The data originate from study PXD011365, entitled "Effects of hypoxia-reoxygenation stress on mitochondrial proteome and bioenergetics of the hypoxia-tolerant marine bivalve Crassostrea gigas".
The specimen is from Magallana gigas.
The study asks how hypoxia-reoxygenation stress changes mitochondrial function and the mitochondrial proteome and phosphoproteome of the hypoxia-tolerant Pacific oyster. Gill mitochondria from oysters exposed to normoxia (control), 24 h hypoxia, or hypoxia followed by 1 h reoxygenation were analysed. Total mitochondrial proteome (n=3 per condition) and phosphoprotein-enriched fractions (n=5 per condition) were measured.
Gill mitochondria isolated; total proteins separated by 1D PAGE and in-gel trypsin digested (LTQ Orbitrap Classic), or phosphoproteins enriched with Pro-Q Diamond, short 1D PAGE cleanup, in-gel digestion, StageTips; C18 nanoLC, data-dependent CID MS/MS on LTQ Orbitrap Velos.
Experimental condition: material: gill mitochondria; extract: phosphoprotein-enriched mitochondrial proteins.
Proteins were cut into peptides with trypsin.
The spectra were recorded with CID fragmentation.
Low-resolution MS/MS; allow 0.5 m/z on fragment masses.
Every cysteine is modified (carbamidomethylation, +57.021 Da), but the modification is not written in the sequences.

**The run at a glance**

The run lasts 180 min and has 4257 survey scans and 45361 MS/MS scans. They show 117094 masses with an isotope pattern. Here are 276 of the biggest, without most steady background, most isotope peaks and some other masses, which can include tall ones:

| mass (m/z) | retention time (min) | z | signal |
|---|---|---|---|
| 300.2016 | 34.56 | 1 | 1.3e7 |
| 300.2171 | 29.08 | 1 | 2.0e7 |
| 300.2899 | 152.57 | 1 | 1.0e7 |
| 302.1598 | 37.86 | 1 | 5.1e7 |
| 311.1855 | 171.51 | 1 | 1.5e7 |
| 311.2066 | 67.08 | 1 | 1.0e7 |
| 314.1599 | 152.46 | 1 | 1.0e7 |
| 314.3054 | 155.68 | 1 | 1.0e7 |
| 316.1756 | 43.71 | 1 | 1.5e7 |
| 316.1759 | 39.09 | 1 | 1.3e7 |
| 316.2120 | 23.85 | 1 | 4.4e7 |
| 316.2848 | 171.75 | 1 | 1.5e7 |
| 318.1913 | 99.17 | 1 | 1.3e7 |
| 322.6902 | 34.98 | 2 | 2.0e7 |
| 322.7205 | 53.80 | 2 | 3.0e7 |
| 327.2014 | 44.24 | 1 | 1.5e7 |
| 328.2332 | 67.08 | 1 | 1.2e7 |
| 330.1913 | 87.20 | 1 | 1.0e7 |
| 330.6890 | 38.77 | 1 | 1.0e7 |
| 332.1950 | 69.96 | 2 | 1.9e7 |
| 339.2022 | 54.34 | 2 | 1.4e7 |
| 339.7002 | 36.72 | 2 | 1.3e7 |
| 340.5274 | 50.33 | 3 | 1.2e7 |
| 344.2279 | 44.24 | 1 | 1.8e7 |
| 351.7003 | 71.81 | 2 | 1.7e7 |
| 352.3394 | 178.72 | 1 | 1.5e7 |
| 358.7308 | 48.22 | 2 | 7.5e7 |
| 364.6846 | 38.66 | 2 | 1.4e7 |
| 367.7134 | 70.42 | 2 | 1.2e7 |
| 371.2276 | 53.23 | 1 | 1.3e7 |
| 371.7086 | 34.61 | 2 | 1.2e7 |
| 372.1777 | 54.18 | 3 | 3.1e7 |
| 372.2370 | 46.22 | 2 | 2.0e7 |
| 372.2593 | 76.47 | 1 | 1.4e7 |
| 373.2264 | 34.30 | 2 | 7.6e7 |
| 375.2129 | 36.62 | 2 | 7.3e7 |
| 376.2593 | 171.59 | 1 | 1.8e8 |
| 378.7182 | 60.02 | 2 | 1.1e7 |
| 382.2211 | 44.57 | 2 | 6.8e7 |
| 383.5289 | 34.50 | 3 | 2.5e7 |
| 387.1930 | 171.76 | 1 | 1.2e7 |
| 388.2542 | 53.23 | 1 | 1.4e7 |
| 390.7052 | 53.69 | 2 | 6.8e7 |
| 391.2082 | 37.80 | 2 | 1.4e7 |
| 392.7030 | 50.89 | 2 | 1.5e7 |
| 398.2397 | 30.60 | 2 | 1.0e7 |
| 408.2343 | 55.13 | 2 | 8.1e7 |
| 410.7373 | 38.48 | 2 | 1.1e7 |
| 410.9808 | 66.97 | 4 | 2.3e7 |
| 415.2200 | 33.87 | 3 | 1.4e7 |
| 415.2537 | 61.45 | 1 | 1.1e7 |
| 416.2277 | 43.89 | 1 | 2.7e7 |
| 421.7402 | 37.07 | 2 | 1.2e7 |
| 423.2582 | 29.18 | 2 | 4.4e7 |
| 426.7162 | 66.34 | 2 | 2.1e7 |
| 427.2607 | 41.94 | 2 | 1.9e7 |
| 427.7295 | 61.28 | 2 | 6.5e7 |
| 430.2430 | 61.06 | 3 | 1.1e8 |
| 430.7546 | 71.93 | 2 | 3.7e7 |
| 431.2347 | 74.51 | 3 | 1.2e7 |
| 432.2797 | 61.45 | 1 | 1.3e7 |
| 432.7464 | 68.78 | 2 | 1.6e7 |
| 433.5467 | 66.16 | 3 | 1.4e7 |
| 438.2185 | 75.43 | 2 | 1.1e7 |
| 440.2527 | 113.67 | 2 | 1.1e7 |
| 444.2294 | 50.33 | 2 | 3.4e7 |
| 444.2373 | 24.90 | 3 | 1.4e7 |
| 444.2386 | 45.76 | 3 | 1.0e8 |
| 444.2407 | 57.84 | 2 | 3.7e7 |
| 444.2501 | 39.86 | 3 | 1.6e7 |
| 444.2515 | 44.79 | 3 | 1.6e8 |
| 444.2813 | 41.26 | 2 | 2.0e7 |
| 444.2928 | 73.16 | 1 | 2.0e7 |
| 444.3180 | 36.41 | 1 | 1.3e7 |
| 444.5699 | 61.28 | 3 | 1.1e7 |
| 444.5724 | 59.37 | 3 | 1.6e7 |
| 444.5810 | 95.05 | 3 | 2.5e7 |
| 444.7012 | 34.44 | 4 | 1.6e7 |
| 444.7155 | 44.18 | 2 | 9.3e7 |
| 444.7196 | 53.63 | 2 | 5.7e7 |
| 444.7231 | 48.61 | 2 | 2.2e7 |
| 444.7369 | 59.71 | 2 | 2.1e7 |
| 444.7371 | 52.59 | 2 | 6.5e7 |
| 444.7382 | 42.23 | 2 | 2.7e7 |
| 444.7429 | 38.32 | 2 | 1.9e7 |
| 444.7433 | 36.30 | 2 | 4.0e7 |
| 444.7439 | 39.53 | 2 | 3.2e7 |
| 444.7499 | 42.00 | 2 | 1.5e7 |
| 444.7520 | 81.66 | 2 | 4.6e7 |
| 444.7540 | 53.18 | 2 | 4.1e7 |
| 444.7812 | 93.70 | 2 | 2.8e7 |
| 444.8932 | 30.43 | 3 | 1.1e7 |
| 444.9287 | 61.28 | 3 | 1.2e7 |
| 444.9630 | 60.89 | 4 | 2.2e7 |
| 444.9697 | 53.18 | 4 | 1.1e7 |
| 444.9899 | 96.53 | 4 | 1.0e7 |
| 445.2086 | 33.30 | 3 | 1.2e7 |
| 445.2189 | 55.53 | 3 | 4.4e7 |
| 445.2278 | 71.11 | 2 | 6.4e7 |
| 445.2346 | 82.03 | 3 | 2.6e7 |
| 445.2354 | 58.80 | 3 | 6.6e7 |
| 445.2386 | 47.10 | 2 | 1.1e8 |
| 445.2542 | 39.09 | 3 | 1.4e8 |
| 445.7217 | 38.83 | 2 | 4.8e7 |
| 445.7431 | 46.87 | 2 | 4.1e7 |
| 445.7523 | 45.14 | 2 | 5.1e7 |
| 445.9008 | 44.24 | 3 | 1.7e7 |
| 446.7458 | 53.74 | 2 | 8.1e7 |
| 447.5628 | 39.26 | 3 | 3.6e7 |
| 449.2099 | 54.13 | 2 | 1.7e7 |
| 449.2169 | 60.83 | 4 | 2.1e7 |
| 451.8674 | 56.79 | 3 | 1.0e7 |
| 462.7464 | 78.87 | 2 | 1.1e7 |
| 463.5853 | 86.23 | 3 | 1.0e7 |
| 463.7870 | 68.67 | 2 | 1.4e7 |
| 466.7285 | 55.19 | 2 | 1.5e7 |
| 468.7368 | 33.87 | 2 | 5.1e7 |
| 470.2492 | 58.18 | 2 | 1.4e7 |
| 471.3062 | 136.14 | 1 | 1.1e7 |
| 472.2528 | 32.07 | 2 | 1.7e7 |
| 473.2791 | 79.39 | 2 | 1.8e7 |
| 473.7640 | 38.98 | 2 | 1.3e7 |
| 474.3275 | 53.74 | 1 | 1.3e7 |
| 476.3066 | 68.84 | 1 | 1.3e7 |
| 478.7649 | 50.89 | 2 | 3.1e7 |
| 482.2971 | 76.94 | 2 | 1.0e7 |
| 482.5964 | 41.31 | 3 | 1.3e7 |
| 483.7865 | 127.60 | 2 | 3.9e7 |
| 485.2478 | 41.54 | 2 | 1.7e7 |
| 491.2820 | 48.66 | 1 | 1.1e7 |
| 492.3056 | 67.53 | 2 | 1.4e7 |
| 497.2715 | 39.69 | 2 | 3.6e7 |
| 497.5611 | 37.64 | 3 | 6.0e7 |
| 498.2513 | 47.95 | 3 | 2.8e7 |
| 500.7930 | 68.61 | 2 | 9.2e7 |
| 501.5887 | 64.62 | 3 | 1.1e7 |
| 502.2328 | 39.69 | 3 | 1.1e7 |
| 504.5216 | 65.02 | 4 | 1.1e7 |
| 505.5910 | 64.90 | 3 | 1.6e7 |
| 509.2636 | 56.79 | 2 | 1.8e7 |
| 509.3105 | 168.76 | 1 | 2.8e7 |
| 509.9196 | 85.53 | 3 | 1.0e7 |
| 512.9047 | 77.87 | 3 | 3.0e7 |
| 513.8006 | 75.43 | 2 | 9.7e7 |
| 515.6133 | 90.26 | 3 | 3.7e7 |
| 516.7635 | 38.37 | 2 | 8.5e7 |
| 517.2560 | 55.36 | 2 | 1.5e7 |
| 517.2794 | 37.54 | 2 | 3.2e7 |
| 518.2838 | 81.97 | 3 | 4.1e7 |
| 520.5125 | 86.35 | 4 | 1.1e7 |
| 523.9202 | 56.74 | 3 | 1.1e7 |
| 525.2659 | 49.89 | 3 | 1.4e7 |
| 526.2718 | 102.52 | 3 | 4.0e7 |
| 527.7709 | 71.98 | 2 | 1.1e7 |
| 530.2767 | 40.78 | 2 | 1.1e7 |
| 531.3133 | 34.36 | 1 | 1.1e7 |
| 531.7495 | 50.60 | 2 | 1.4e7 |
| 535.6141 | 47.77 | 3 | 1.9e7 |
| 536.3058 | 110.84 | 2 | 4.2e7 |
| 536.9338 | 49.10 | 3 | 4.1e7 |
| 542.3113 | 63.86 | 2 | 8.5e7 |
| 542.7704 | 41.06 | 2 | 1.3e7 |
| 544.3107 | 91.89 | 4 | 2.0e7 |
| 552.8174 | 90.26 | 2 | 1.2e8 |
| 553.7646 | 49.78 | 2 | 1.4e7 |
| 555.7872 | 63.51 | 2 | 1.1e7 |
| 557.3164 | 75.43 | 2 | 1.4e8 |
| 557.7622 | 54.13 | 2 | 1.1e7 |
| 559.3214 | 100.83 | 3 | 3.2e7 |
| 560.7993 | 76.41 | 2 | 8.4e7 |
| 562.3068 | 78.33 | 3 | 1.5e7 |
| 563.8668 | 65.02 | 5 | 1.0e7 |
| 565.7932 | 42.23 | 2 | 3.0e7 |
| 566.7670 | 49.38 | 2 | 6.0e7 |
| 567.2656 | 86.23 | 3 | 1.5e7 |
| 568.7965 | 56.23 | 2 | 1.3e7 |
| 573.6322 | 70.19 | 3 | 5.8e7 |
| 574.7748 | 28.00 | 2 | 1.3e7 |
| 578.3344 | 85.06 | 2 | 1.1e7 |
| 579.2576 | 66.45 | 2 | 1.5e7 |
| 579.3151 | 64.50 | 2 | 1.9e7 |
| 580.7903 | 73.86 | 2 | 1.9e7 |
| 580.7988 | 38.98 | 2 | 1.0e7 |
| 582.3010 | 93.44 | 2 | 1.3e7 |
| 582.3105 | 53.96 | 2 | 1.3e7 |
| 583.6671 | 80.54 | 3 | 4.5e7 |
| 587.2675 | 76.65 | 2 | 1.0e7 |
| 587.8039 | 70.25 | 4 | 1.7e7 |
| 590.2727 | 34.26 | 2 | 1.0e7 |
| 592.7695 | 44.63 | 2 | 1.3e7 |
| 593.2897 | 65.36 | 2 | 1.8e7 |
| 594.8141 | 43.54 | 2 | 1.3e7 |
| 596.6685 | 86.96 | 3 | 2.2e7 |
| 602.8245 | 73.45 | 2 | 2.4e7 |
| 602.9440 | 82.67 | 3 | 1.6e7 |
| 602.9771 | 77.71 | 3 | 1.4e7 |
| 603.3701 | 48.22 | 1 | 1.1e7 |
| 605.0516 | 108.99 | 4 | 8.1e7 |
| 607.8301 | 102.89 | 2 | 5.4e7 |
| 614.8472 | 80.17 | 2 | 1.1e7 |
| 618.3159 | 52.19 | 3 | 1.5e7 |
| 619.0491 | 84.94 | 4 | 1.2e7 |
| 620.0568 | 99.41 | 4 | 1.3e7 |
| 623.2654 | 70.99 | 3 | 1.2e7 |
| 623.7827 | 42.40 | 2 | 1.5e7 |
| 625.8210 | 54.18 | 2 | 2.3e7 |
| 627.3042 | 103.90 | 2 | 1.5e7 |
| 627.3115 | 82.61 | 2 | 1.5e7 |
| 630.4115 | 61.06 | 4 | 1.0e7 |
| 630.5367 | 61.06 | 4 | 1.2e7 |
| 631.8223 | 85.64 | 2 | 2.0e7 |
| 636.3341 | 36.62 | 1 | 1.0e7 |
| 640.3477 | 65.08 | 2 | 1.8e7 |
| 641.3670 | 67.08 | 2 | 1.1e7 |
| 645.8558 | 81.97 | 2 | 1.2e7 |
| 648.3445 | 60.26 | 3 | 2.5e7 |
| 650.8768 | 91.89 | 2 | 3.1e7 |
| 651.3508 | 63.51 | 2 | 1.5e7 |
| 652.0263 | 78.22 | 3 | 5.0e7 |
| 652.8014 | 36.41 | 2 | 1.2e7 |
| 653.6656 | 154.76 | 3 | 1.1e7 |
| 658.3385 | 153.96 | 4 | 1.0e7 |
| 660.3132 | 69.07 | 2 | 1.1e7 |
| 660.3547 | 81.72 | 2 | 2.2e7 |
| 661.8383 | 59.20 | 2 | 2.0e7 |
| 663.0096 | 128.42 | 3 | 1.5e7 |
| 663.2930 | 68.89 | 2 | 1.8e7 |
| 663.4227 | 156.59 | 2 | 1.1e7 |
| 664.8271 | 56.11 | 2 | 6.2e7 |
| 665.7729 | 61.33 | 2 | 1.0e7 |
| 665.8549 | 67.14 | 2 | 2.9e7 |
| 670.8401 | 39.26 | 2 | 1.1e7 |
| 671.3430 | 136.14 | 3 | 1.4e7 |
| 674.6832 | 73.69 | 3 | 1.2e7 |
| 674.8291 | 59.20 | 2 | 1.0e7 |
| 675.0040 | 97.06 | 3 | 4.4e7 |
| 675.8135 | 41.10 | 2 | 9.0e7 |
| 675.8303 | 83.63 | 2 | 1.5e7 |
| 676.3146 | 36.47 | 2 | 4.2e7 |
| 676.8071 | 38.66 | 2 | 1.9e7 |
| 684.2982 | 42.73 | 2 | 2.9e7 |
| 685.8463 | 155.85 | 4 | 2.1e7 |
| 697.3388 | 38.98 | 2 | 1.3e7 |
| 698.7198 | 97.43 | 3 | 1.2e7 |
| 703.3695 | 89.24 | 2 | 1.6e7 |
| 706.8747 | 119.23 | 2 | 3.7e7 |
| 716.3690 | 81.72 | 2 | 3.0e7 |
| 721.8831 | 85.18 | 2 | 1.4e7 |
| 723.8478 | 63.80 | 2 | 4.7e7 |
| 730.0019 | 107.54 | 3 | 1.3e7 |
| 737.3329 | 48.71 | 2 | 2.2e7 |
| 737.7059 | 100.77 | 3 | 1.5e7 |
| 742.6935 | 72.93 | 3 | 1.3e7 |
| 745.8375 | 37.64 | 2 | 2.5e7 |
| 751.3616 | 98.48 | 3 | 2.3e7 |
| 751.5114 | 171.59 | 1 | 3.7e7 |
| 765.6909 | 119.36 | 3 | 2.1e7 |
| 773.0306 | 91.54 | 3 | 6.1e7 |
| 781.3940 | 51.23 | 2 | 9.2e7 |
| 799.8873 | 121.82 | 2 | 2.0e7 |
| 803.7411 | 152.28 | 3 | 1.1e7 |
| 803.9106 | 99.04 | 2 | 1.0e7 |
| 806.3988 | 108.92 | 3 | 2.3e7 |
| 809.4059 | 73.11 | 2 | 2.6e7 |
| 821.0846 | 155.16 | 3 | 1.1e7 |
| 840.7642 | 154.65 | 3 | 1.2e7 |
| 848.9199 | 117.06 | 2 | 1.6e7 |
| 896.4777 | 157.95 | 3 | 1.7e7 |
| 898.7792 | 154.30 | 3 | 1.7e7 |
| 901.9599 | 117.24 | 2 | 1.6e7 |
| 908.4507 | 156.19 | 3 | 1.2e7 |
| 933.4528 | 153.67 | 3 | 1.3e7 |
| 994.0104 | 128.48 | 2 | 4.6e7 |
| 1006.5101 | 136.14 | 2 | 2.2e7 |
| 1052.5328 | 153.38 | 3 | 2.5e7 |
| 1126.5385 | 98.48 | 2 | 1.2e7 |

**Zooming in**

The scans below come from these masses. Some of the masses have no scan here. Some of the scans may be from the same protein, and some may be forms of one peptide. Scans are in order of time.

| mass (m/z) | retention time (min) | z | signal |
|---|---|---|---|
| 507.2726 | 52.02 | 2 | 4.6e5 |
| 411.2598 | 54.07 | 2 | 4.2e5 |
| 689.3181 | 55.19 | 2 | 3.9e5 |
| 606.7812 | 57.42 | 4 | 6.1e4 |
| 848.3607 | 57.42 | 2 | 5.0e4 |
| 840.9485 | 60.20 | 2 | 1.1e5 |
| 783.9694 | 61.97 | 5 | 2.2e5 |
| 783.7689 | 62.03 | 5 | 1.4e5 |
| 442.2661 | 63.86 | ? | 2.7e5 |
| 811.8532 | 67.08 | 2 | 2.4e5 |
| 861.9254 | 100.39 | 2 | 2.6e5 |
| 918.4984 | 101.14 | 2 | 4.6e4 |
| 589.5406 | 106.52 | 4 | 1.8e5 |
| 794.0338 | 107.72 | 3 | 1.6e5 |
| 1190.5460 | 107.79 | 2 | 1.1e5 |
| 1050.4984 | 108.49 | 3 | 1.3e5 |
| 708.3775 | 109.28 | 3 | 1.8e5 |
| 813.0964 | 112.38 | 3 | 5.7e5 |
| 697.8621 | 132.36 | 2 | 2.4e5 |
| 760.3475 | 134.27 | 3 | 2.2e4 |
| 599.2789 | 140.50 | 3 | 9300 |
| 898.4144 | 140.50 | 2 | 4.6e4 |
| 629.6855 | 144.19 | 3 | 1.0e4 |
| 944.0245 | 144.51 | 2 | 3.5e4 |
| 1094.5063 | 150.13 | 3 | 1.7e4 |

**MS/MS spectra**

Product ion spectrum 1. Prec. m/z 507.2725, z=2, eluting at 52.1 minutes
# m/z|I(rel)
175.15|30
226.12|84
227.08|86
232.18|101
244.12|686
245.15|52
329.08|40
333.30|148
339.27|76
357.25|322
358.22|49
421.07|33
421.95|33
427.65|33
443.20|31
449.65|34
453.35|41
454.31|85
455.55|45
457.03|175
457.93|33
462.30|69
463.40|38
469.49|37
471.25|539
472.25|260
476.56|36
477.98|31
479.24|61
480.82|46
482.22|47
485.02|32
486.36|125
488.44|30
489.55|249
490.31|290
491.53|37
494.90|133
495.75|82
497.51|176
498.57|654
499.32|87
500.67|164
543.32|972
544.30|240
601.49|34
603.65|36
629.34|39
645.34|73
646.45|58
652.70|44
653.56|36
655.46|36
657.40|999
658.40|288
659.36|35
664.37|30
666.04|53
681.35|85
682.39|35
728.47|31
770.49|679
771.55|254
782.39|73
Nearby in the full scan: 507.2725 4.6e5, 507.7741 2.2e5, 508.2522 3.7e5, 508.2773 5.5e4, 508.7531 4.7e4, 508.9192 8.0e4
Proposed peptides:
#1 DQINPITGR, high
Protein: Synembryn-A (A0A8W8NNR9, Magallana gigas)
What each peak is:
mz,ion
657.40,y6
543.32,y5
244.12,b2
770.49,y7
498.57,parent-H2O++
471.25,b4
357.25,b3
658.40,y6 13C
771.55,y7 13C
544.30,y5 13C
333.30,y3
232.18,y2
227.08,b2-NH3
681.35,b6
454.31,b4-NH3
226.12,b2-H2O
339.27,b3-H2O
782.39,b7
358.22,b3 13C
682.39,b6 13C
664.37,b6-NH3
175.15,y1

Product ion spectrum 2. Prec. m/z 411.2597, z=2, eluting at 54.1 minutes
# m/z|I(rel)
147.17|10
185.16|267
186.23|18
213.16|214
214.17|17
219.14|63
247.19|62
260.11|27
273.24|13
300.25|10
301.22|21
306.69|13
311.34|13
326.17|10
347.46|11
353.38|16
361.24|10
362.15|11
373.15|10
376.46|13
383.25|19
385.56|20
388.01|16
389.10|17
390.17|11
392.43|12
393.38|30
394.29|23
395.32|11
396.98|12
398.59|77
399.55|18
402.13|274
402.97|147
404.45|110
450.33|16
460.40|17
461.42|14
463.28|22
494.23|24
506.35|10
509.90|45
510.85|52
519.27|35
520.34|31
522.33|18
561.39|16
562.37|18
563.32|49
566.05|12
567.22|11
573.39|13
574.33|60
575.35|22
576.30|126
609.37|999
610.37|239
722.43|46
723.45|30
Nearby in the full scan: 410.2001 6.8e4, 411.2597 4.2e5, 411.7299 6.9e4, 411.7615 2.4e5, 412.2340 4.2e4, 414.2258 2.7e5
Proposed peptides:
#1 VISYVLK, fairly high
Protein: Mitochondria-eating protein C-terminal domain-containing protein (A0A8W8KMA0, Magallana gigas)
What each peak is:
mz,ion
609.37,y5
402.13,parent-H2O++
185.16,a2
610.37,y5 13C
213.16,b2
722.43,y6
260.11,y2
463.28,b4

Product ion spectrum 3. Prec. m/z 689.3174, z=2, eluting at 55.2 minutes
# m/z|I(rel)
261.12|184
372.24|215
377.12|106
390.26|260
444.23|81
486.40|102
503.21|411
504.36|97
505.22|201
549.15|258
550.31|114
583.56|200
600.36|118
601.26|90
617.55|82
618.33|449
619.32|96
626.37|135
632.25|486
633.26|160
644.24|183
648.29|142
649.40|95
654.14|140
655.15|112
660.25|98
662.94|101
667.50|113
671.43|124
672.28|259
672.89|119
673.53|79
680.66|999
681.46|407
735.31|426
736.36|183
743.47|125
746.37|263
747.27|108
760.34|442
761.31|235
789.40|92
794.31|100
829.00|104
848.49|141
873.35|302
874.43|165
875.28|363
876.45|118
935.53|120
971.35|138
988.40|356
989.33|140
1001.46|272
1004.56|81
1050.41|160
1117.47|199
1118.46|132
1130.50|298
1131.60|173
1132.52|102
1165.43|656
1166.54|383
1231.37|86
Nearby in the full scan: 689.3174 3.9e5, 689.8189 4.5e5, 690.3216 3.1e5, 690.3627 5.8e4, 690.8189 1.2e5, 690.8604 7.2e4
Proposed peptides:
#1 SCEQLQELENK, high
Protein: Mitochondria-eating protein C-terminal domain-containing protein (A0A8W8KMA0, Magallana gigas)
What each peak is:
mz,ion
680.66,parent-H2O++
632.25,y5
618.33,b5
760.34,y6
503.21,y4
875.28,b7
988.40,b8
873.35,y7
1130.50,y9
1001.46,y8
746.37,b6
390.26,y3
761.31,y6 13C
505.22,b4
1117.47,b9
261.12,y2
1131.60,y9 13C
874.43,y7 13C
633.26,y5 13C
989.33,b8 13C
971.35,b8-NH3
1118.46,b9 13C
876.45,b7 13C
747.27,b6 13C
377.12,b3
504.36,y4 13C
619.32,b5 13C
1231.37,b10

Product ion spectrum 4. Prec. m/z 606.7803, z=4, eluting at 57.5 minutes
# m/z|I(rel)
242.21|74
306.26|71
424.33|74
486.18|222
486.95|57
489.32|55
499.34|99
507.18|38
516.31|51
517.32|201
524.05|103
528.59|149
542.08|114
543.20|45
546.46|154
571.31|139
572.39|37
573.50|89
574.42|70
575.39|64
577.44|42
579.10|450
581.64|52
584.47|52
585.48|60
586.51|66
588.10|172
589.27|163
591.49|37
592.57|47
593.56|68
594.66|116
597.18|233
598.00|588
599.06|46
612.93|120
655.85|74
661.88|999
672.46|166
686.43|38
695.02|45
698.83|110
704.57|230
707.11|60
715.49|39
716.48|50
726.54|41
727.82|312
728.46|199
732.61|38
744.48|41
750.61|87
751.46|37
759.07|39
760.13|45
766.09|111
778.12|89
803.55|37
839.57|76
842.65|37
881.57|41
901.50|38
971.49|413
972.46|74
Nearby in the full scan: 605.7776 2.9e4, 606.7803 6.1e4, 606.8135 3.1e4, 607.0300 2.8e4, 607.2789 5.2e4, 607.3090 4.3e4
Proposed peptides: none found

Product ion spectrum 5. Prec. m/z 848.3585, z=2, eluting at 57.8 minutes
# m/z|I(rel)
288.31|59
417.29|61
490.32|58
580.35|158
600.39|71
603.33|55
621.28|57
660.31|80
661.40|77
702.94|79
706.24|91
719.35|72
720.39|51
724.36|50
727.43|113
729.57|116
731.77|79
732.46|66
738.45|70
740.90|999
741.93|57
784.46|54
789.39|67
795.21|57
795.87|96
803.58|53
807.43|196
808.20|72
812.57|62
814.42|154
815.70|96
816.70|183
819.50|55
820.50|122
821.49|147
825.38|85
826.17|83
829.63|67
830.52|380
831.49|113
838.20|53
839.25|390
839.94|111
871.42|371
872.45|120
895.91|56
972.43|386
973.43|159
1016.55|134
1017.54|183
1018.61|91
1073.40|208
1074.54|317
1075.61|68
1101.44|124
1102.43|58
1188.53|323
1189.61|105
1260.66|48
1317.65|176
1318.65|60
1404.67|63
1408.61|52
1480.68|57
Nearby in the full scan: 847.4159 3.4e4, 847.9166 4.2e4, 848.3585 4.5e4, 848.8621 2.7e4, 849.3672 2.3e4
Proposed peptides:
#1 GYASESETGSM[Oxidation]YELR, high
Protein: Uncharacterized protein (CGI_10022757, K1QMR1, Magallana gigas)
What each peak is:
mz,ion
839.25,parent-H2O++
972.43,y8
871.42,y7
1188.53,y10
807.43,b8-H2O
1317.65,y11
973.43,y8 13C
580.35,y4
814.42,y6
1101.44,y9
872.45,y7 13C
729.57,y13-H2O++
727.43,y5
1189.61,y10 13C
706.24,b7-H2O
825.38,b8
702.94,y12++
738.45,y13++
1404.67,y12
417.29,y3
1318.65,y11 13C
288.31,y2
490.32,b5-H2O
1102.43,y9 13C
1408.61,b13
724.36,b7

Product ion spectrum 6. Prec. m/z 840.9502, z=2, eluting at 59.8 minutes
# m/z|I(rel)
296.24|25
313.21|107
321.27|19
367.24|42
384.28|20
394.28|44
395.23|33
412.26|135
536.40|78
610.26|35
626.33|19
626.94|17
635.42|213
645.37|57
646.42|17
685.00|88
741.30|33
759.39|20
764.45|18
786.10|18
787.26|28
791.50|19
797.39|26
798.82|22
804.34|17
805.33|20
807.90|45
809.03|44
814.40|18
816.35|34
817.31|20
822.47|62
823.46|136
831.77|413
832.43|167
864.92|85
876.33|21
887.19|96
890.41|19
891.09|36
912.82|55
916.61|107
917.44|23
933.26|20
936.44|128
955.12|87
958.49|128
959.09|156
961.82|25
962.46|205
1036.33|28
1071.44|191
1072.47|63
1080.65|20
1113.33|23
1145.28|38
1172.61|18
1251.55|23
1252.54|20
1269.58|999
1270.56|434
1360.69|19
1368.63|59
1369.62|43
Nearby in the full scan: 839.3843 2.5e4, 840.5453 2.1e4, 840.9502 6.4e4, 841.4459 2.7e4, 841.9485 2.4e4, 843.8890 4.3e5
Proposed peptides:
#1 QALVPTPSAGNPNISSK, high
Protein: Mitochondria-eating protein C-terminal domain-containing protein (A0A8W8KMA0, Magallana gigas)
What each peak is:
mz,ion
1269.58,y13
1270.56,y13 13C
831.77,parent-H2O++
635.42,y13++
1071.44,y11
412.26,b4
313.21,b3
887.19,y9
685.00,y14++
536.40,y11++
1072.47,y11 13C
1368.63,y14
645.37,y6
394.28,b4-H2O
1369.62,y14 13C
610.26,b6
816.35,y8
1036.33,b11
296.24,b3-NH3
1251.55,y13-H2O
384.28,a4
759.39,y7
817.31,y8 13C
1360.69,b14
646.42,y6 13C

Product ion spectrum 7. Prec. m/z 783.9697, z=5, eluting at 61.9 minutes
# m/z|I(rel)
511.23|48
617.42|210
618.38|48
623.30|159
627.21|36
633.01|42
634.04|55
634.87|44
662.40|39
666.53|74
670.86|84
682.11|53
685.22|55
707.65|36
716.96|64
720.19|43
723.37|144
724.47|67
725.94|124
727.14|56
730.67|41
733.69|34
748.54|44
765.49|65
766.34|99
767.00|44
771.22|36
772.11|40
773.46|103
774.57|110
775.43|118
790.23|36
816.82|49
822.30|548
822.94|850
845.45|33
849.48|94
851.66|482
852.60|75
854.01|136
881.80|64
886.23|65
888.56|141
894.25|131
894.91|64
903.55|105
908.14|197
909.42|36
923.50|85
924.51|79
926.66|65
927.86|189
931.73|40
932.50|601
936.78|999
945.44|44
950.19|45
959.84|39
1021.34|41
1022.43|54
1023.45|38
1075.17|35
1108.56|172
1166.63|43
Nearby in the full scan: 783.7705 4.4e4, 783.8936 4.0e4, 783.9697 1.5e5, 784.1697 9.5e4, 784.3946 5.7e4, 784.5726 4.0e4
Proposed peptides: no peptide assigned

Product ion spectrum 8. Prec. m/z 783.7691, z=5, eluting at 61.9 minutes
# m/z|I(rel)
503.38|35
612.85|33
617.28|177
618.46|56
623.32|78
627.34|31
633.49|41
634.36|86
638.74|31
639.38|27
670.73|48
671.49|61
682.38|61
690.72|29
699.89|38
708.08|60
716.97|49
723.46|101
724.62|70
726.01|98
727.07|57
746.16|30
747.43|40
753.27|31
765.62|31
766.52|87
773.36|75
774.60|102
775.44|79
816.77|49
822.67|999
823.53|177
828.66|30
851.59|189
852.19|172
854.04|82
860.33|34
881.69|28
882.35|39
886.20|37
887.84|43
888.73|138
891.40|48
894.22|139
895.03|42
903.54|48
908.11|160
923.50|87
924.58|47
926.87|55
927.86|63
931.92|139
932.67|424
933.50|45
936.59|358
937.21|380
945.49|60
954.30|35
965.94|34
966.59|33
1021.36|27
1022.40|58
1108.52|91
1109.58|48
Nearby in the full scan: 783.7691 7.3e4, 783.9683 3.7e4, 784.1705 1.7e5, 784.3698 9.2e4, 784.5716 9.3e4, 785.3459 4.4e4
Proposed peptides:
#1 TADSEEKMEVDQSPPEAGDNKVEKPSQGALDQTVER, fairly high
Protein: Mitochondria-eating protein C-terminal domain-containing protein (A0A8W8KMA0, Magallana gigas)
What each peak is:
mz,ion
822.67,y23+++ or b15++
932.67,y26+++
851.59,y24+++
894.22,y25+++
774.60,b14++
726.01,b13++
747.43,y6
860.33,y7
1021.36,b9

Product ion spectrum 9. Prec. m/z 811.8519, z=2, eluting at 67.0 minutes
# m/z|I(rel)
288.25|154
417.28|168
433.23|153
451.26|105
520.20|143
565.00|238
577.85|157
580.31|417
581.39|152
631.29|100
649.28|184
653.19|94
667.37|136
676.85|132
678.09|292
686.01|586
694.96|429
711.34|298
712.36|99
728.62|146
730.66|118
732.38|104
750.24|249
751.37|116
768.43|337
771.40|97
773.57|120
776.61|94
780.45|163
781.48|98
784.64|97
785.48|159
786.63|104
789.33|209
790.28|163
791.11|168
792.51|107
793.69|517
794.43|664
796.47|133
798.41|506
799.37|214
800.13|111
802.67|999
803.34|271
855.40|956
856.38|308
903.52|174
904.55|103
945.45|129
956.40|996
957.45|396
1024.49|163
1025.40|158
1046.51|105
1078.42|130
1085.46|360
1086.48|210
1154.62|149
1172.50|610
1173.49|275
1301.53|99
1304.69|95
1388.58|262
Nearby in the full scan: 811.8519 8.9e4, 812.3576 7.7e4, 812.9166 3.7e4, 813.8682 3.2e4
Against scan 5, the neutral mass is about 73.01 Da lighter. The peaks in common include that scan's y2, y3 and y4. Moved by the same mass: that scan's y7 to 798.41 (y6 here).
Proposed peptides:
#1 YASESETGSMYELR, high
Protein: Uncharacterized protein (CGI_10022757, K1QMR1, Magallana gigas)
What each peak is:
mz,ion
802.67,parent-H2O++
956.40,y8
855.40,y7
1172.50,y10
798.41,y6
694.96,y12++
580.31,y4
957.45,y8 13C
1085.46,y9
768.43,b7
856.38,y7 13C
711.34,y5
1173.49,y10 13C
1388.58,y12
750.24,b7-H2O
799.37,y6 13C
1086.48,y9 13C
649.28,b6-H2O
417.28,y3
288.25,y2
433.23,b4-H2O
581.39,y4 13C
520.20,b5-H2O
667.37,b6
751.37,b7-H2O 13C
451.26,b4
1301.53,y11
712.36,y5 13C

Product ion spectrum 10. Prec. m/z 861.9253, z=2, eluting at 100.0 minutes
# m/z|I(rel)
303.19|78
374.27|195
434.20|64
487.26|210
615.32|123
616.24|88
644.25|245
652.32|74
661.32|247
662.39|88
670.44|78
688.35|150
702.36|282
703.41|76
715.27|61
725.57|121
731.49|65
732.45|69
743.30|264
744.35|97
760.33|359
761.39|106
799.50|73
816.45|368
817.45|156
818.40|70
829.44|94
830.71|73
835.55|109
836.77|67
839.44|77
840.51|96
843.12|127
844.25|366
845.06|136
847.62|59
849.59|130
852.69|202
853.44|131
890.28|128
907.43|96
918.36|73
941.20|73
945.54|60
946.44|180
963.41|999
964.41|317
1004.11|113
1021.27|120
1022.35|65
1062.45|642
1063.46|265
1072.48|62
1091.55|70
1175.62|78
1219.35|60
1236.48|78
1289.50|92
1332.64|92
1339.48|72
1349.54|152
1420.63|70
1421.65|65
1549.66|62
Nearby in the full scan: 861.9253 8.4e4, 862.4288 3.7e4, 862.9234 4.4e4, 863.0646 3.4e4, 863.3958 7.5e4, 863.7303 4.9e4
Proposed peptides:
#1 CLCNLVFNSQLAQR, high
Protein: Synembryn-A (A0A8W8NNR9, Magallana gigas)
What each peak is:
mz,ion
963.41,y8
1062.45,y9
816.45,y7
760.33,b6
964.41,y8 13C
702.36,y6
1063.46,y9 13C
743.30,b6-NH3
661.32,b5
644.25,b5-NH3
487.26,y4
852.69,parent-H2O++
374.27,y3
946.44,y8-NH3
817.45,y7 13C
1349.54,b11
890.28,b7-NH3
615.32,y5
725.57,y12++
1021.27,b8
761.39,b6 13C
744.35,b6-NH3 13C
907.43,b7
1332.64,b11-NH3
1289.50,y11
662.39,b5 13C
303.19,y2
1175.62,y10
1236.48,b10
703.41,y6 13C
799.50,y7-NH3
1091.55,b9-NH3
1420.63,b12
732.45,a6
1421.65,b12 13C
1022.35,b8 13C
434.20,b3
945.54,y8-H2O
1219.35,b10-NH3

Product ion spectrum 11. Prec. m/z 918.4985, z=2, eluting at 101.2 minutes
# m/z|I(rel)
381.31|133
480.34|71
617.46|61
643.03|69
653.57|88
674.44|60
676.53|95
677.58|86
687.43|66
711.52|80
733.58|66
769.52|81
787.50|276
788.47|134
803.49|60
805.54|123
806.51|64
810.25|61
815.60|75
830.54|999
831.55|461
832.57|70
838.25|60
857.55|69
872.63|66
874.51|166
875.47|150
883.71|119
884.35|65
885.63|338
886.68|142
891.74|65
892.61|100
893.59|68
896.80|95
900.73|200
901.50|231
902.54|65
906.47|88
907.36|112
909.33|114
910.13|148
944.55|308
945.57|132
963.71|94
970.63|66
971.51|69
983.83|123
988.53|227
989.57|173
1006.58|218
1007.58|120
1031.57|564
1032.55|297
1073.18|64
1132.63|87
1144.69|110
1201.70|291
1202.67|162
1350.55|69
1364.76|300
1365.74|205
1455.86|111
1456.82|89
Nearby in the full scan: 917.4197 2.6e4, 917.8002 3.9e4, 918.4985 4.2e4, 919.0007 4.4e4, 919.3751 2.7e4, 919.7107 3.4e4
Proposed peptides:
#1 LATSVYGISNPGPVVSFK, high
Protein: Mitochondria-eating protein C-terminal domain-containing protein (A0A8W8KMA0, Magallana gigas)
What each peak is:
mz,ion
830.54,y8
1031.57,y10
831.55,y8 13C
944.55,y9
1364.76,y13
1032.55,y10 13C
1201.70,y12
787.50,b8-H2O
988.53,b10-H2O
1006.58,b10
1365.74,y13 13C
874.51,b9-H2O
1202.67,y12 13C
788.47,b8-H2O 13C
381.31,y3
945.57,y9 13C
805.54,b8
1007.58,b10 13C
1455.86,b15
1144.69,y11
892.61,b9
676.53,y6
1456.82,b15 13C
1132.63,a12
480.34,y4
893.59,b9 13C
733.58,y7
806.51,b8 13C
617.46,b6-H2O
674.44,b7-H2O

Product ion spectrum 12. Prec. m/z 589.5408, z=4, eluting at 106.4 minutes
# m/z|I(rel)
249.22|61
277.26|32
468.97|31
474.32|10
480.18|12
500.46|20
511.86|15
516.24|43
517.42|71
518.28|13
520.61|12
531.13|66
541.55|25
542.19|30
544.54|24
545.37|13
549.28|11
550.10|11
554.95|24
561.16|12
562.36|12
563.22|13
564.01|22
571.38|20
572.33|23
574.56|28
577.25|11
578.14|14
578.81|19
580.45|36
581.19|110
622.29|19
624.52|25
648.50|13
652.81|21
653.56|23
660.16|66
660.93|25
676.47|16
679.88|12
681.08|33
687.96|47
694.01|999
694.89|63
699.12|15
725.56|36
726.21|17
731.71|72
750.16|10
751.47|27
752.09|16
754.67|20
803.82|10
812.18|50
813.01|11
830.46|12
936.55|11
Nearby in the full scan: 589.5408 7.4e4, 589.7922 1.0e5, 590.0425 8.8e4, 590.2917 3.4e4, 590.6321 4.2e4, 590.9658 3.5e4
Proposed peptides:
#1 YLTNLKPETFDGHYSDIWR, high
Protein: Mitochondria-eating protein C-terminal domain-containing protein (A0A8W8KMA0, Magallana gigas)
What each peak is:
mz,ion
694.01,y17+++
517.42,y8++
249.22,a2
277.26,b2
572.33,y4-NH3

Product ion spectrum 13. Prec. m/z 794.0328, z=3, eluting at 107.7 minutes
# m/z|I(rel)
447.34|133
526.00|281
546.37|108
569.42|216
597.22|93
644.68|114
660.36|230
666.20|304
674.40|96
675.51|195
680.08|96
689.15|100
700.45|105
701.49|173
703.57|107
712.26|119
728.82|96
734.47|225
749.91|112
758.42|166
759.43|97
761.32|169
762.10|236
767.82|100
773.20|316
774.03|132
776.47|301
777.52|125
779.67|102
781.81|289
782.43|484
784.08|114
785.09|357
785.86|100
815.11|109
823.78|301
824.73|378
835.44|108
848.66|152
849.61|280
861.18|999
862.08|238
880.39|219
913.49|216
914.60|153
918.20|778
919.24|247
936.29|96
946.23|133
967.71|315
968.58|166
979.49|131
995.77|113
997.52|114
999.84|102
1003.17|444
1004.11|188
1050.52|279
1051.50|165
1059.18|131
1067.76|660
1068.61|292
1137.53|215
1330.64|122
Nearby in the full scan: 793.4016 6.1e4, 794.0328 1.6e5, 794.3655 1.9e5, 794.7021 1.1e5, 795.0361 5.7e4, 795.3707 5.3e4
Proposed peptides:
#1 TDQFEITGSTYSPDGDLYVGSK, fairly high
Protein: Calcium-transporting ATPase (CGI_10022016, K1QA13, Magallana gigas)
What each peak is:
mz,ion
773.20,y15++
666.20,b12++ or y6
823.78,y16++
526.00,y10++
1050.52,y10
734.47,b6
880.39,y17++
569.42,y11++
1137.53,y11
701.49,y13++
1051.50,y10 13C
979.49,b9
1330.64,b12
835.44,b7

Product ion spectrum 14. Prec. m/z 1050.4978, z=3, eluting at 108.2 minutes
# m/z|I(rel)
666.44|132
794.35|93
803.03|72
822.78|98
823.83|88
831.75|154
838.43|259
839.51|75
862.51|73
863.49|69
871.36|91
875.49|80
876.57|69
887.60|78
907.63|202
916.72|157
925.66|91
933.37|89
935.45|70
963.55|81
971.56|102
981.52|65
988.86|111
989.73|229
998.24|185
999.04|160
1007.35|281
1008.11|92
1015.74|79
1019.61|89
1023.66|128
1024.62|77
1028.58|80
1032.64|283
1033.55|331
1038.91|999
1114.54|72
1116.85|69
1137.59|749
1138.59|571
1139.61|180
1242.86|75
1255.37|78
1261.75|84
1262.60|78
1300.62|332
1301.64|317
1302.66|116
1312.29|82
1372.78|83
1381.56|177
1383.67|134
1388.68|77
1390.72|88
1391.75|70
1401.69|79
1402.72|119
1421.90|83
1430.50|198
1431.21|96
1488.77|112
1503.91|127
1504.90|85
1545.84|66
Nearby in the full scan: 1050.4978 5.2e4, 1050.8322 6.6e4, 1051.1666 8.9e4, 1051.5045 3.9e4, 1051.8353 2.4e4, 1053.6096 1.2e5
Proposed peptides:
#1 IEGNDIKTDQFEITGSTYSPDGDLYVGSK, fairly high
Protein: Calcium-transporting ATPase (CGI_10022016, K1QA13, Magallana gigas)
What each peak is:
mz,ion
1137.59,y11
1138.59,y11 13C
1300.62,y12
1033.55,y10-NH3
1301.64,y12 13C
838.43,y8
1430.50,b26++
998.24,b18-H2O++
916.72,b17-H2O++
831.75,b15++
1383.67,y13-H2O
666.44,y6
1503.91,b13
1488.77,y14
871.36,b8 or y17-H2O++
925.66,b17++
1390.72,b12
1504.90,b13 13C
1261.75,b11
1401.69,y13
1262.60,b11 13C
839.51,y8 13C
1242.86,b23++
803.03,b14++
1114.54,b10
1391.75,b12 13C
935.45,y9-H2O
1545.84,y15

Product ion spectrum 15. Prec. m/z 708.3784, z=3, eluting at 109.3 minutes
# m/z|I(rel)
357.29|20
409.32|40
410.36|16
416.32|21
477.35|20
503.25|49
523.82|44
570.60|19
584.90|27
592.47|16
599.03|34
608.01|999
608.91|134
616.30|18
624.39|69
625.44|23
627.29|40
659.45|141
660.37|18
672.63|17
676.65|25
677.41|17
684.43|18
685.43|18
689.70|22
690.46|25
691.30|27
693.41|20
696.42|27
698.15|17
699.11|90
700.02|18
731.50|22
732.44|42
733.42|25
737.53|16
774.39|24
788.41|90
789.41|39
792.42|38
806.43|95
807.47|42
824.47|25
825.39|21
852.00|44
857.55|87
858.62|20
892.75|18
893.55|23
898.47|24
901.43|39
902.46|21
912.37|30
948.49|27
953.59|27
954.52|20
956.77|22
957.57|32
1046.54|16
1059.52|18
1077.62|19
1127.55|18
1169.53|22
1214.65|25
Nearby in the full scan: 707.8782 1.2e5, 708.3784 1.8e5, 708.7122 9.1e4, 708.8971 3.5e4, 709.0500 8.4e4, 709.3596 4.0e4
Proposed peptides:
#1 PIQAPWLPSSPGCPLLPHR, fairly high
Protein: a variant or close relative of Alpha-aminoadipic semialdehyde synthase, mitochondrial (CGI_10022642, K1Q1Q9, Magallana gigas)
What each peak is:
mz,ion
659.45,y12++
806.43,b7
788.41,b7-H2O
857.55,y15++
523.82,y9++
807.47,b7 13C
732.44,y6
409.32,y3
696.42,b13++
733.42,y6 13C

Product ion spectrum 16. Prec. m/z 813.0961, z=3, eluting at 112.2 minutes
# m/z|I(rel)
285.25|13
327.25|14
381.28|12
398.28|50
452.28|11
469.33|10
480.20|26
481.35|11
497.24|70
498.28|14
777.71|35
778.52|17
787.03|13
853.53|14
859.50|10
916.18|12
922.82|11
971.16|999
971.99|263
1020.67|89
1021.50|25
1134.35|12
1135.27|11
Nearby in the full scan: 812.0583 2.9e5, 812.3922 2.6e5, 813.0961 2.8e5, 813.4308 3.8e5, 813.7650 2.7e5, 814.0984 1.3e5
Proposed peptides:
#1 AVNLVPGDICEISVGDKVPADIR, low
Protein: Calcium-transporting ATPase (CGI_10022016, K1QA13, Magallana gigas), if the peptide is right
What each peak is:
mz,ion
971.16,y18++
1020.67,y19++
497.24,b5
398.28,b4
480.20,b5-NH3
498.28,b5 13C
481.35,b5-NH3 13C

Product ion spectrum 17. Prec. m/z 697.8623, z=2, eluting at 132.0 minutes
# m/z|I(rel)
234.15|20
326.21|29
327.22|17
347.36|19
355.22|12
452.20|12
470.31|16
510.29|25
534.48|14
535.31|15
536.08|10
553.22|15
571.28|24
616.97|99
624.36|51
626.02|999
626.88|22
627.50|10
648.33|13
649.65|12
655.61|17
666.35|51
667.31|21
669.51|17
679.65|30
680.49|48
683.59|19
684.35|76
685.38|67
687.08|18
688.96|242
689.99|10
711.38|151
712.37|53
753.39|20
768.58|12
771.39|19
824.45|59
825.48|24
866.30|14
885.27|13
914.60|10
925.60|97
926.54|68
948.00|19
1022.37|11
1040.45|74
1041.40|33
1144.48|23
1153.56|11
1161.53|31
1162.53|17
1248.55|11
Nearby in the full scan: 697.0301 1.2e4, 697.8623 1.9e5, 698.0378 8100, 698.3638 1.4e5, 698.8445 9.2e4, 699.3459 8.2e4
Proposed peptides:
#1 GSPLDTLSNYLSK, medium
#2 GSPIDTLSNYLSK, very low
Protein: Alpha-aminoadipic semialdehyde synthase, mitochondrial (CGI_10022642, K1Q1Q9, Magallana gigas)
What each peak is under the best match:
mz,ion
626.02,y11++
688.96,parent-H2O++
711.38,y6
616.97,y11-H2O++
925.60,y8
684.35,b7
1040.45,y9
926.54,y8 13C
824.45,y7
712.37,y6 13C
624.36,y5
666.35,b7-H2O
1041.40,y9 13C
1161.53,b11
510.29,y4
571.28,b6
825.48,y7 13C
1144.48,b11-NH3
667.31,b7-H2O 13C
753.39,b8-H2O
234.15,y2
771.39,b8
1162.53,b11 13C

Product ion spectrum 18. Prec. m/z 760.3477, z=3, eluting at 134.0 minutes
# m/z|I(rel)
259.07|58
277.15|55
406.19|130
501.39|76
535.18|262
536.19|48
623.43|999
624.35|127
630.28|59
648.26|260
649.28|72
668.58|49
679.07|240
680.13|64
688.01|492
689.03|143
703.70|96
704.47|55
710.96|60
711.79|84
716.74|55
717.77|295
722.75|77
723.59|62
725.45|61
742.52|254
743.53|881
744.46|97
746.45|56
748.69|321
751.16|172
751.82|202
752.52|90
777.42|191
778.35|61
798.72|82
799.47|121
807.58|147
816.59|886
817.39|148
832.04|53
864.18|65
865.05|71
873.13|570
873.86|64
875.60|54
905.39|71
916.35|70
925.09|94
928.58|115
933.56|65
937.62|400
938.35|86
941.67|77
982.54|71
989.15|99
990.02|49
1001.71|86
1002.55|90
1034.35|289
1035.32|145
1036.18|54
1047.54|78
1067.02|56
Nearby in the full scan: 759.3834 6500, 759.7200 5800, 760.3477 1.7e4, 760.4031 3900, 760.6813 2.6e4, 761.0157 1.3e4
Proposed peptides:
#1 [Acetyl]-SFEELEQEPFNAHEFVER, high
Protein: Exocyst complex component 5 (A0A8W8HS73, Magallana gigas)
What each peak is:
mz,ion
623.43,y10++
816.59,y13++ or y6
873.13,y14++
688.01,y11++
937.62,y15++
1034.35,b8
535.18,b4
648.26,b5
751.82,y12++
777.42,b6
807.58,y13-H2O++
1035.32,b8 13C
406.19,b3
928.58,y15-H2O++
1001.71,y8 or y16++
649.28,b5 13C
905.39,b7
778.35,b6 13C
630.28,b5-H2O
259.07,b2-H2O
277.15,b2
536.19,b4 13C

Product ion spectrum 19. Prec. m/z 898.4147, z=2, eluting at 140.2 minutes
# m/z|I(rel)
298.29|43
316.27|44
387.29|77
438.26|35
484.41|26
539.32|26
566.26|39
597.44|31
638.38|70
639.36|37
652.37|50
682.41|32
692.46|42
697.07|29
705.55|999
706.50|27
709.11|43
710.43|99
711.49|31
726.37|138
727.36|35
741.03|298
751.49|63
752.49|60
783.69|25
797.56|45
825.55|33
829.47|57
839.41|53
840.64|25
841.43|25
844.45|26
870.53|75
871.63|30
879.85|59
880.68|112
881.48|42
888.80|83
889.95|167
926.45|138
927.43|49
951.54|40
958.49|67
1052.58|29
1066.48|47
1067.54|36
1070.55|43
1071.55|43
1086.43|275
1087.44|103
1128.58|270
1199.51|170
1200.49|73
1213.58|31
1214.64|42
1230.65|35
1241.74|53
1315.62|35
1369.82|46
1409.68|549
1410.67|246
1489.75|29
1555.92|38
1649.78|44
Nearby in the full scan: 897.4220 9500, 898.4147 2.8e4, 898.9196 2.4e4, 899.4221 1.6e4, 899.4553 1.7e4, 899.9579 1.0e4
Proposed peptides:
#1 DSLAPILCSLCQMCK, high
Protein: Synembryn-A (A0A8W8NNR9, Magallana gigas)
What each peak is:
mz,ion
705.55,y11++
1409.68,y11
741.03,y12++
1086.43,y8
1410.67,y11 13C
1199.51,y9
726.37,y5
926.45,y7
1087.44,y8 13C
710.43,b7
387.29,b4
870.53,b8
1200.49,y9 13C
839.41,y6
927.43,y7 13C
797.56,y13++
316.27,b3
1649.78,b14
1070.55,b10
298.29,b3-H2O
692.46,b7-H2O
566.26,y4
438.26,y3
727.36,y5 13C
1230.65,b11
711.49,b7 13C
597.44,b6
871.63,b8 13C
1052.58,b10-H2O
1489.75,b13
484.41,b5

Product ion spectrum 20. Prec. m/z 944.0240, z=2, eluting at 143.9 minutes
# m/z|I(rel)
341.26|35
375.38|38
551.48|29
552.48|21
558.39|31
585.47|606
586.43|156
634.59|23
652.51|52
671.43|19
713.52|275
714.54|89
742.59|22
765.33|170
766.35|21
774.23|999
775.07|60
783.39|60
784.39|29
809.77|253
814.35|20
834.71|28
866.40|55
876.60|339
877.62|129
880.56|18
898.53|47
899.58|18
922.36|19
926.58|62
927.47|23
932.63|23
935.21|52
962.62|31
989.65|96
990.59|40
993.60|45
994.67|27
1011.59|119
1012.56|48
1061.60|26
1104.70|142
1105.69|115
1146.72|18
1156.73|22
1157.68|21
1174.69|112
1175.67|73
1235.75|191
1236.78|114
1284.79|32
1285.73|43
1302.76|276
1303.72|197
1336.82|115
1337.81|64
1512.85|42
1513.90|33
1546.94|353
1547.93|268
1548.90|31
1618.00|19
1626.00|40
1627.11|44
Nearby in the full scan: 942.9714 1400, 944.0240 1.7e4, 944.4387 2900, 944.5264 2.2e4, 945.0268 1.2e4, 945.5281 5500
Proposed peptides:
#1 GVLAPLTMDIYQPILSR, high
Protein: a variant or close relative of Alpha-aminoadipic semialdehyde synthase, mitochondrial (CGI_10022642, K1Q1Q9, Magallana gigas)
What each peak is:
mz,ion
774.23,y13++
585.47,y5
1546.94,y13
876.60,y7
1302.76,b12
713.52,y6
1547.93,y13 13C
809.77,y14++
1303.72,b12 13C
1235.75,y10
586.43,y5 13C
1104.70,y9
877.62,y7 13C
1011.59,b10
1105.69,y9 13C
1336.82,y11
1236.78,y10 13C
1174.69,b11
989.65,y8
714.54,y6 13C
1175.67,b11 13C
1337.81,y11 13C
783.39,b8
935.21,parent-H2O++
652.51,b7
1012.56,b10 13C
898.53,b9
993.60,b10-H2O
1627.11,b15 13C
1285.73,b12-NH3
1512.85,b14
990.59,y8 13C
1626.00,b15
375.38,y3
341.26,b4
1513.90,b14 13C
1284.79,b12-H2O
784.39,b8 13C
551.48,b6
994.67,b10-H2O 13C
634.59,b7-H2O
1156.73,b11-H2O
1157.68,b11-H2O 13C
1618.00,y14
899.58,b9 13C
880.56,b9-H2O
1146.72,a11

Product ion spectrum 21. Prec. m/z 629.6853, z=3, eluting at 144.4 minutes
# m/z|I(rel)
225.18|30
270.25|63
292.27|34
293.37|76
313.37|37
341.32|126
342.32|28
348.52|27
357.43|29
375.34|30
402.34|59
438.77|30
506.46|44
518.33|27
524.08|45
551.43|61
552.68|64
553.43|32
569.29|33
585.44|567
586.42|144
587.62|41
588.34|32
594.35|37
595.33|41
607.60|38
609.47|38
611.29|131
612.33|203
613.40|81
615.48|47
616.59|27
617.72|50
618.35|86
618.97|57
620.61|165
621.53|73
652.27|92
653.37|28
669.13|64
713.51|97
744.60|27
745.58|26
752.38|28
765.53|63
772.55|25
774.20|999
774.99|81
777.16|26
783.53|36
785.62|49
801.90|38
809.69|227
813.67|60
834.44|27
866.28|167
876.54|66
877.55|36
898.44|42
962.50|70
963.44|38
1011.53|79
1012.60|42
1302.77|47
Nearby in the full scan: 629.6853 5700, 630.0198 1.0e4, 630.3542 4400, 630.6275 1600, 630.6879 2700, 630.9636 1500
Same neutral mass as scan 20, at another charge and at about the same time. Shared peaks include that scan's b10, b12, y3, y5, y6, y7, y13++ and y14++.
Proposed peptides:
#1 GVLAPLTMDIYQPILSR, high
Protein: a variant or close relative of Alpha-aminoadipic semialdehyde synthase, mitochondrial (CGI_10022642, K1Q1Q9, Magallana gigas)
What each peak is:
mz,ion
774.20,y13++
585.44,y5
809.69,y14++
866.28,y15++
586.42,y5 13C
341.32,b4
713.51,y6
652.27,b12++ or b7
618.35,y10++
1011.53,b10
876.54,y7
669.13,y11++
270.25,b3
551.43,b6
813.67,b15++
1302.77,b12
506.46,b10++
898.44,b9
1012.60,b10 13C
877.55,y7 13C
783.53,b8
438.77,y7++
375.34,y3

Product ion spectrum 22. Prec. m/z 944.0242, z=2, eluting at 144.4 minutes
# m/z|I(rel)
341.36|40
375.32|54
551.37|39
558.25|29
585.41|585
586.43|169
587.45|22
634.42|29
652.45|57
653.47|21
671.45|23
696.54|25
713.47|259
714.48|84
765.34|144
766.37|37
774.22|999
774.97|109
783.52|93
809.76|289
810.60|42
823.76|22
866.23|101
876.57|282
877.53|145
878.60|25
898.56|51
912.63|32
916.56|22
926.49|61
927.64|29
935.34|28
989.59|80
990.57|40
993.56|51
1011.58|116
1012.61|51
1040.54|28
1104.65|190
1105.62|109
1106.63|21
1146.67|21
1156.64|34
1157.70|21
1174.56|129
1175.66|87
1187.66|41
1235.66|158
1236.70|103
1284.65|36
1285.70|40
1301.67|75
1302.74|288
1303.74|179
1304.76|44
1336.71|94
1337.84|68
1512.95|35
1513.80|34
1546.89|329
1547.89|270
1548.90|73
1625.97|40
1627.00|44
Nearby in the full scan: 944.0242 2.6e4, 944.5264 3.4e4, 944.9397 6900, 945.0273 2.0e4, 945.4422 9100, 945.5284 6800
Same neutral mass as scan 21, at another charge and at about the same time. Shared peaks include that scan's b12, y3, y5, y6, y7, y13++, y14++ and y15++.
Proposed peptides:
#1 GVLAPLTMDIYQPILSR, high
Protein: a variant or close relative of Alpha-aminoadipic semialdehyde synthase, mitochondrial (CGI_10022642, K1Q1Q9, Magallana gigas)
What each peak is:
mz,ion
774.22,y13++
585.41,y5
1546.89,y13
809.76,y14++
1302.74,b12
876.57,y7
1547.89,y13 13C
713.47,y6
1104.65,y9
1303.74,b12 13C
586.43,y5 13C
1235.66,y10
877.53,y7 13C
1174.56,b11
1011.58,b10
1105.62,y9 13C
1236.70,y10 13C
866.23,y15++
1336.71,y11
783.52,b8
1175.66,b11 13C
714.48,y6 13C
989.59,y8
1337.84,y11 13C
652.45,b7
375.32,y3
1012.61,b10 13C
993.56,b10-H2O
898.56,b9
1627.00,b15 13C
990.57,y8 13C
1625.97,b15
1285.70,b12-NH3
341.36,b4
551.37,b6
1284.65,b12-H2O
1512.95,b14
1156.64,b11-H2O
1513.80,b14 13C
634.42,b7-H2O
653.47,b7 13C
1146.67,a11
1157.70,b11-H2O 13C

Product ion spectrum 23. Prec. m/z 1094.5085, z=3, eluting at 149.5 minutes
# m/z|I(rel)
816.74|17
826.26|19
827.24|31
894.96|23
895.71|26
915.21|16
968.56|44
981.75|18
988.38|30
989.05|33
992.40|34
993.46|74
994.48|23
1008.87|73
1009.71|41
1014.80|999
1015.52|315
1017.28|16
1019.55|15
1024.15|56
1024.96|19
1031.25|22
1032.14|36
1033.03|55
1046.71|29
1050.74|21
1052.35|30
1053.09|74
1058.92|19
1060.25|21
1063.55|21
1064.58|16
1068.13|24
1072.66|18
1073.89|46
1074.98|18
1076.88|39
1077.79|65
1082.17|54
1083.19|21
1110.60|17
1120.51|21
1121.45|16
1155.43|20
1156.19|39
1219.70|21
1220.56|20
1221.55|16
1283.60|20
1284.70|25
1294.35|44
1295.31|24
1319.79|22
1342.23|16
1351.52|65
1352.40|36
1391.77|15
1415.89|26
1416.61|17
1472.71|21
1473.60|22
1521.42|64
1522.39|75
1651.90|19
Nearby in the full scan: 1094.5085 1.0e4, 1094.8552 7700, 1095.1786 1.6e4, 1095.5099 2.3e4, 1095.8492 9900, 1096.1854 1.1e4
Proposed peptides: unidentified

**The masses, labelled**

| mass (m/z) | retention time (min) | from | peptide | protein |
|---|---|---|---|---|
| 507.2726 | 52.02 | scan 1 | DQINPITGR | Synembryn-A (A0A8W8NNR9) |
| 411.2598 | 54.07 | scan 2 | VISYVLK | Mitochondria-eating protein C-terminal domain-containing protein (A0A8W8KMA0) |
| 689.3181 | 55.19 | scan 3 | SCEQLQELENK | Mitochondria-eating protein C-terminal domain-containing protein (A0A8W8KMA0) |
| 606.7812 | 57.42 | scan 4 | unassigned | - |
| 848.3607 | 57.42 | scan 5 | GYASESETGSM[Oxidation]YELR | Uncharacterized protein (K1QMR1) |
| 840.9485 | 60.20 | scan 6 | QALVPTPSAGNPNISSK | Mitochondria-eating protein C-terminal domain-containing protein (A0A8W8KMA0) |
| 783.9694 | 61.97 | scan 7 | unassigned | - |
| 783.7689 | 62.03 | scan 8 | TADSEEKMEVDQSPPEAGDNKVEKPSQGALDQTVER | Mitochondria-eating protein C-terminal domain-containing protein (A0A8W8KMA0) |
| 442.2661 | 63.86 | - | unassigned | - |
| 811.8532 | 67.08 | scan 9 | YASESETGSMYELR | Uncharacterized protein (K1QMR1) |
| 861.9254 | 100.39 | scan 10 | CLCNLVFNSQLAQR | Synembryn-A (A0A8W8NNR9) |
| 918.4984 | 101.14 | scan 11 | LATSVYGISNPGPVVSFK | Mitochondria-eating protein C-terminal domain-containing protein (A0A8W8KMA0) |
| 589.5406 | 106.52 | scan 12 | YLTNLKPETFDGHYSDIWR | Mitochondria-eating protein C-terminal domain-containing protein (A0A8W8KMA0) |
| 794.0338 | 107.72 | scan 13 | TDQFEITGSTYSPDGDLYVGSK | Calcium-transporting ATPase (K1QA13) |
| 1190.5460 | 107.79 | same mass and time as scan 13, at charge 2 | TDQFEITGSTYSPDGDLYVGSK | Calcium-transporting ATPase (K1QA13) |
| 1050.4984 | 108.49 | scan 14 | IEGNDIKTDQFEITGSTYSPDGDLYVGSK | Calcium-transporting ATPase (K1QA13) |
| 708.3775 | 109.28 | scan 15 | PIQAPWLPSSPGCPLLPHR | a variant or close relative of Alpha-aminoadipic semialdehyde synthase, mitochondrial (K1Q1Q9) |
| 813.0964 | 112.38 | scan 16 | AVNLVPGDICEISVGDKVPADIR (uncertain) | Calcium-transporting ATPase (K1QA13), if the peptide is right |
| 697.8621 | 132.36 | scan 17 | GSPLDTLSNYLSK (I or L uncertain) | Alpha-aminoadipic semialdehyde synthase, mitochondrial (K1Q1Q9) |
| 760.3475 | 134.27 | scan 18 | [Acetyl]-SFEELEQEPFNAHEFVER | Exocyst complex component 5 (A0A8W8HS73) |
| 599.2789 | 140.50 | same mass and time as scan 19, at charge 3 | DSLAPILCSLCQMCK | Synembryn-A (A0A8W8NNR9) |
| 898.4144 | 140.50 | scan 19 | DSLAPILCSLCQMCK | Synembryn-A (A0A8W8NNR9) |
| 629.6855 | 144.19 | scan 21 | GVLAPLTMDIYQPILSR | a variant or close relative of Alpha-aminoadipic semialdehyde synthase, mitochondrial (K1Q1Q9) |
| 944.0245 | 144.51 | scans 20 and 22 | GVLAPLTMDIYQPILSR | a variant or close relative of Alpha-aminoadipic semialdehyde synthase, mitochondrial (K1Q1Q9) |
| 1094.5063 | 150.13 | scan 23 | unassigned | - |

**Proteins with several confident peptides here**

- Scans 1, 10 and 19: 3 peptides of Synembryn-A (A0A8W8NNR9, Magallana gigas). These scans cover residues 124-137, 336-350 and 460-468 of its 537 residues.
- Scans 2, 3, 6, 8, 11 and 12: 6 peptides of Mitochondria-eating protein C-terminal domain-containing protein (A0A8W8KMA0, Magallana gigas). These scans cover residues 5-21, 61-78, 274-292, 431-441, 458-493 and 534-540 of its 608 residues.
- Scans 5 and 9: 2 peptides of Uncharacterized protein (CGI_10022757, K1QMR1, Magallana gigas). These scans cover residues 10-24 of its 149 residues.
- Scans 13 and 14: 2 peptides of Calcium-transporting ATPase (CGI_10022016, K1QA13, Magallana gigas). These scans cover residues 354-382 of its 1002 residues. Scan 16 may belong here too.
- Scans 15, 17, 20, 21 and 22: 3 peptides of Alpha-aminoadipic semialdehyde synthase, mitochondrial (CGI_10022642, K1Q1Q9, Magallana gigas) or of its close relatives.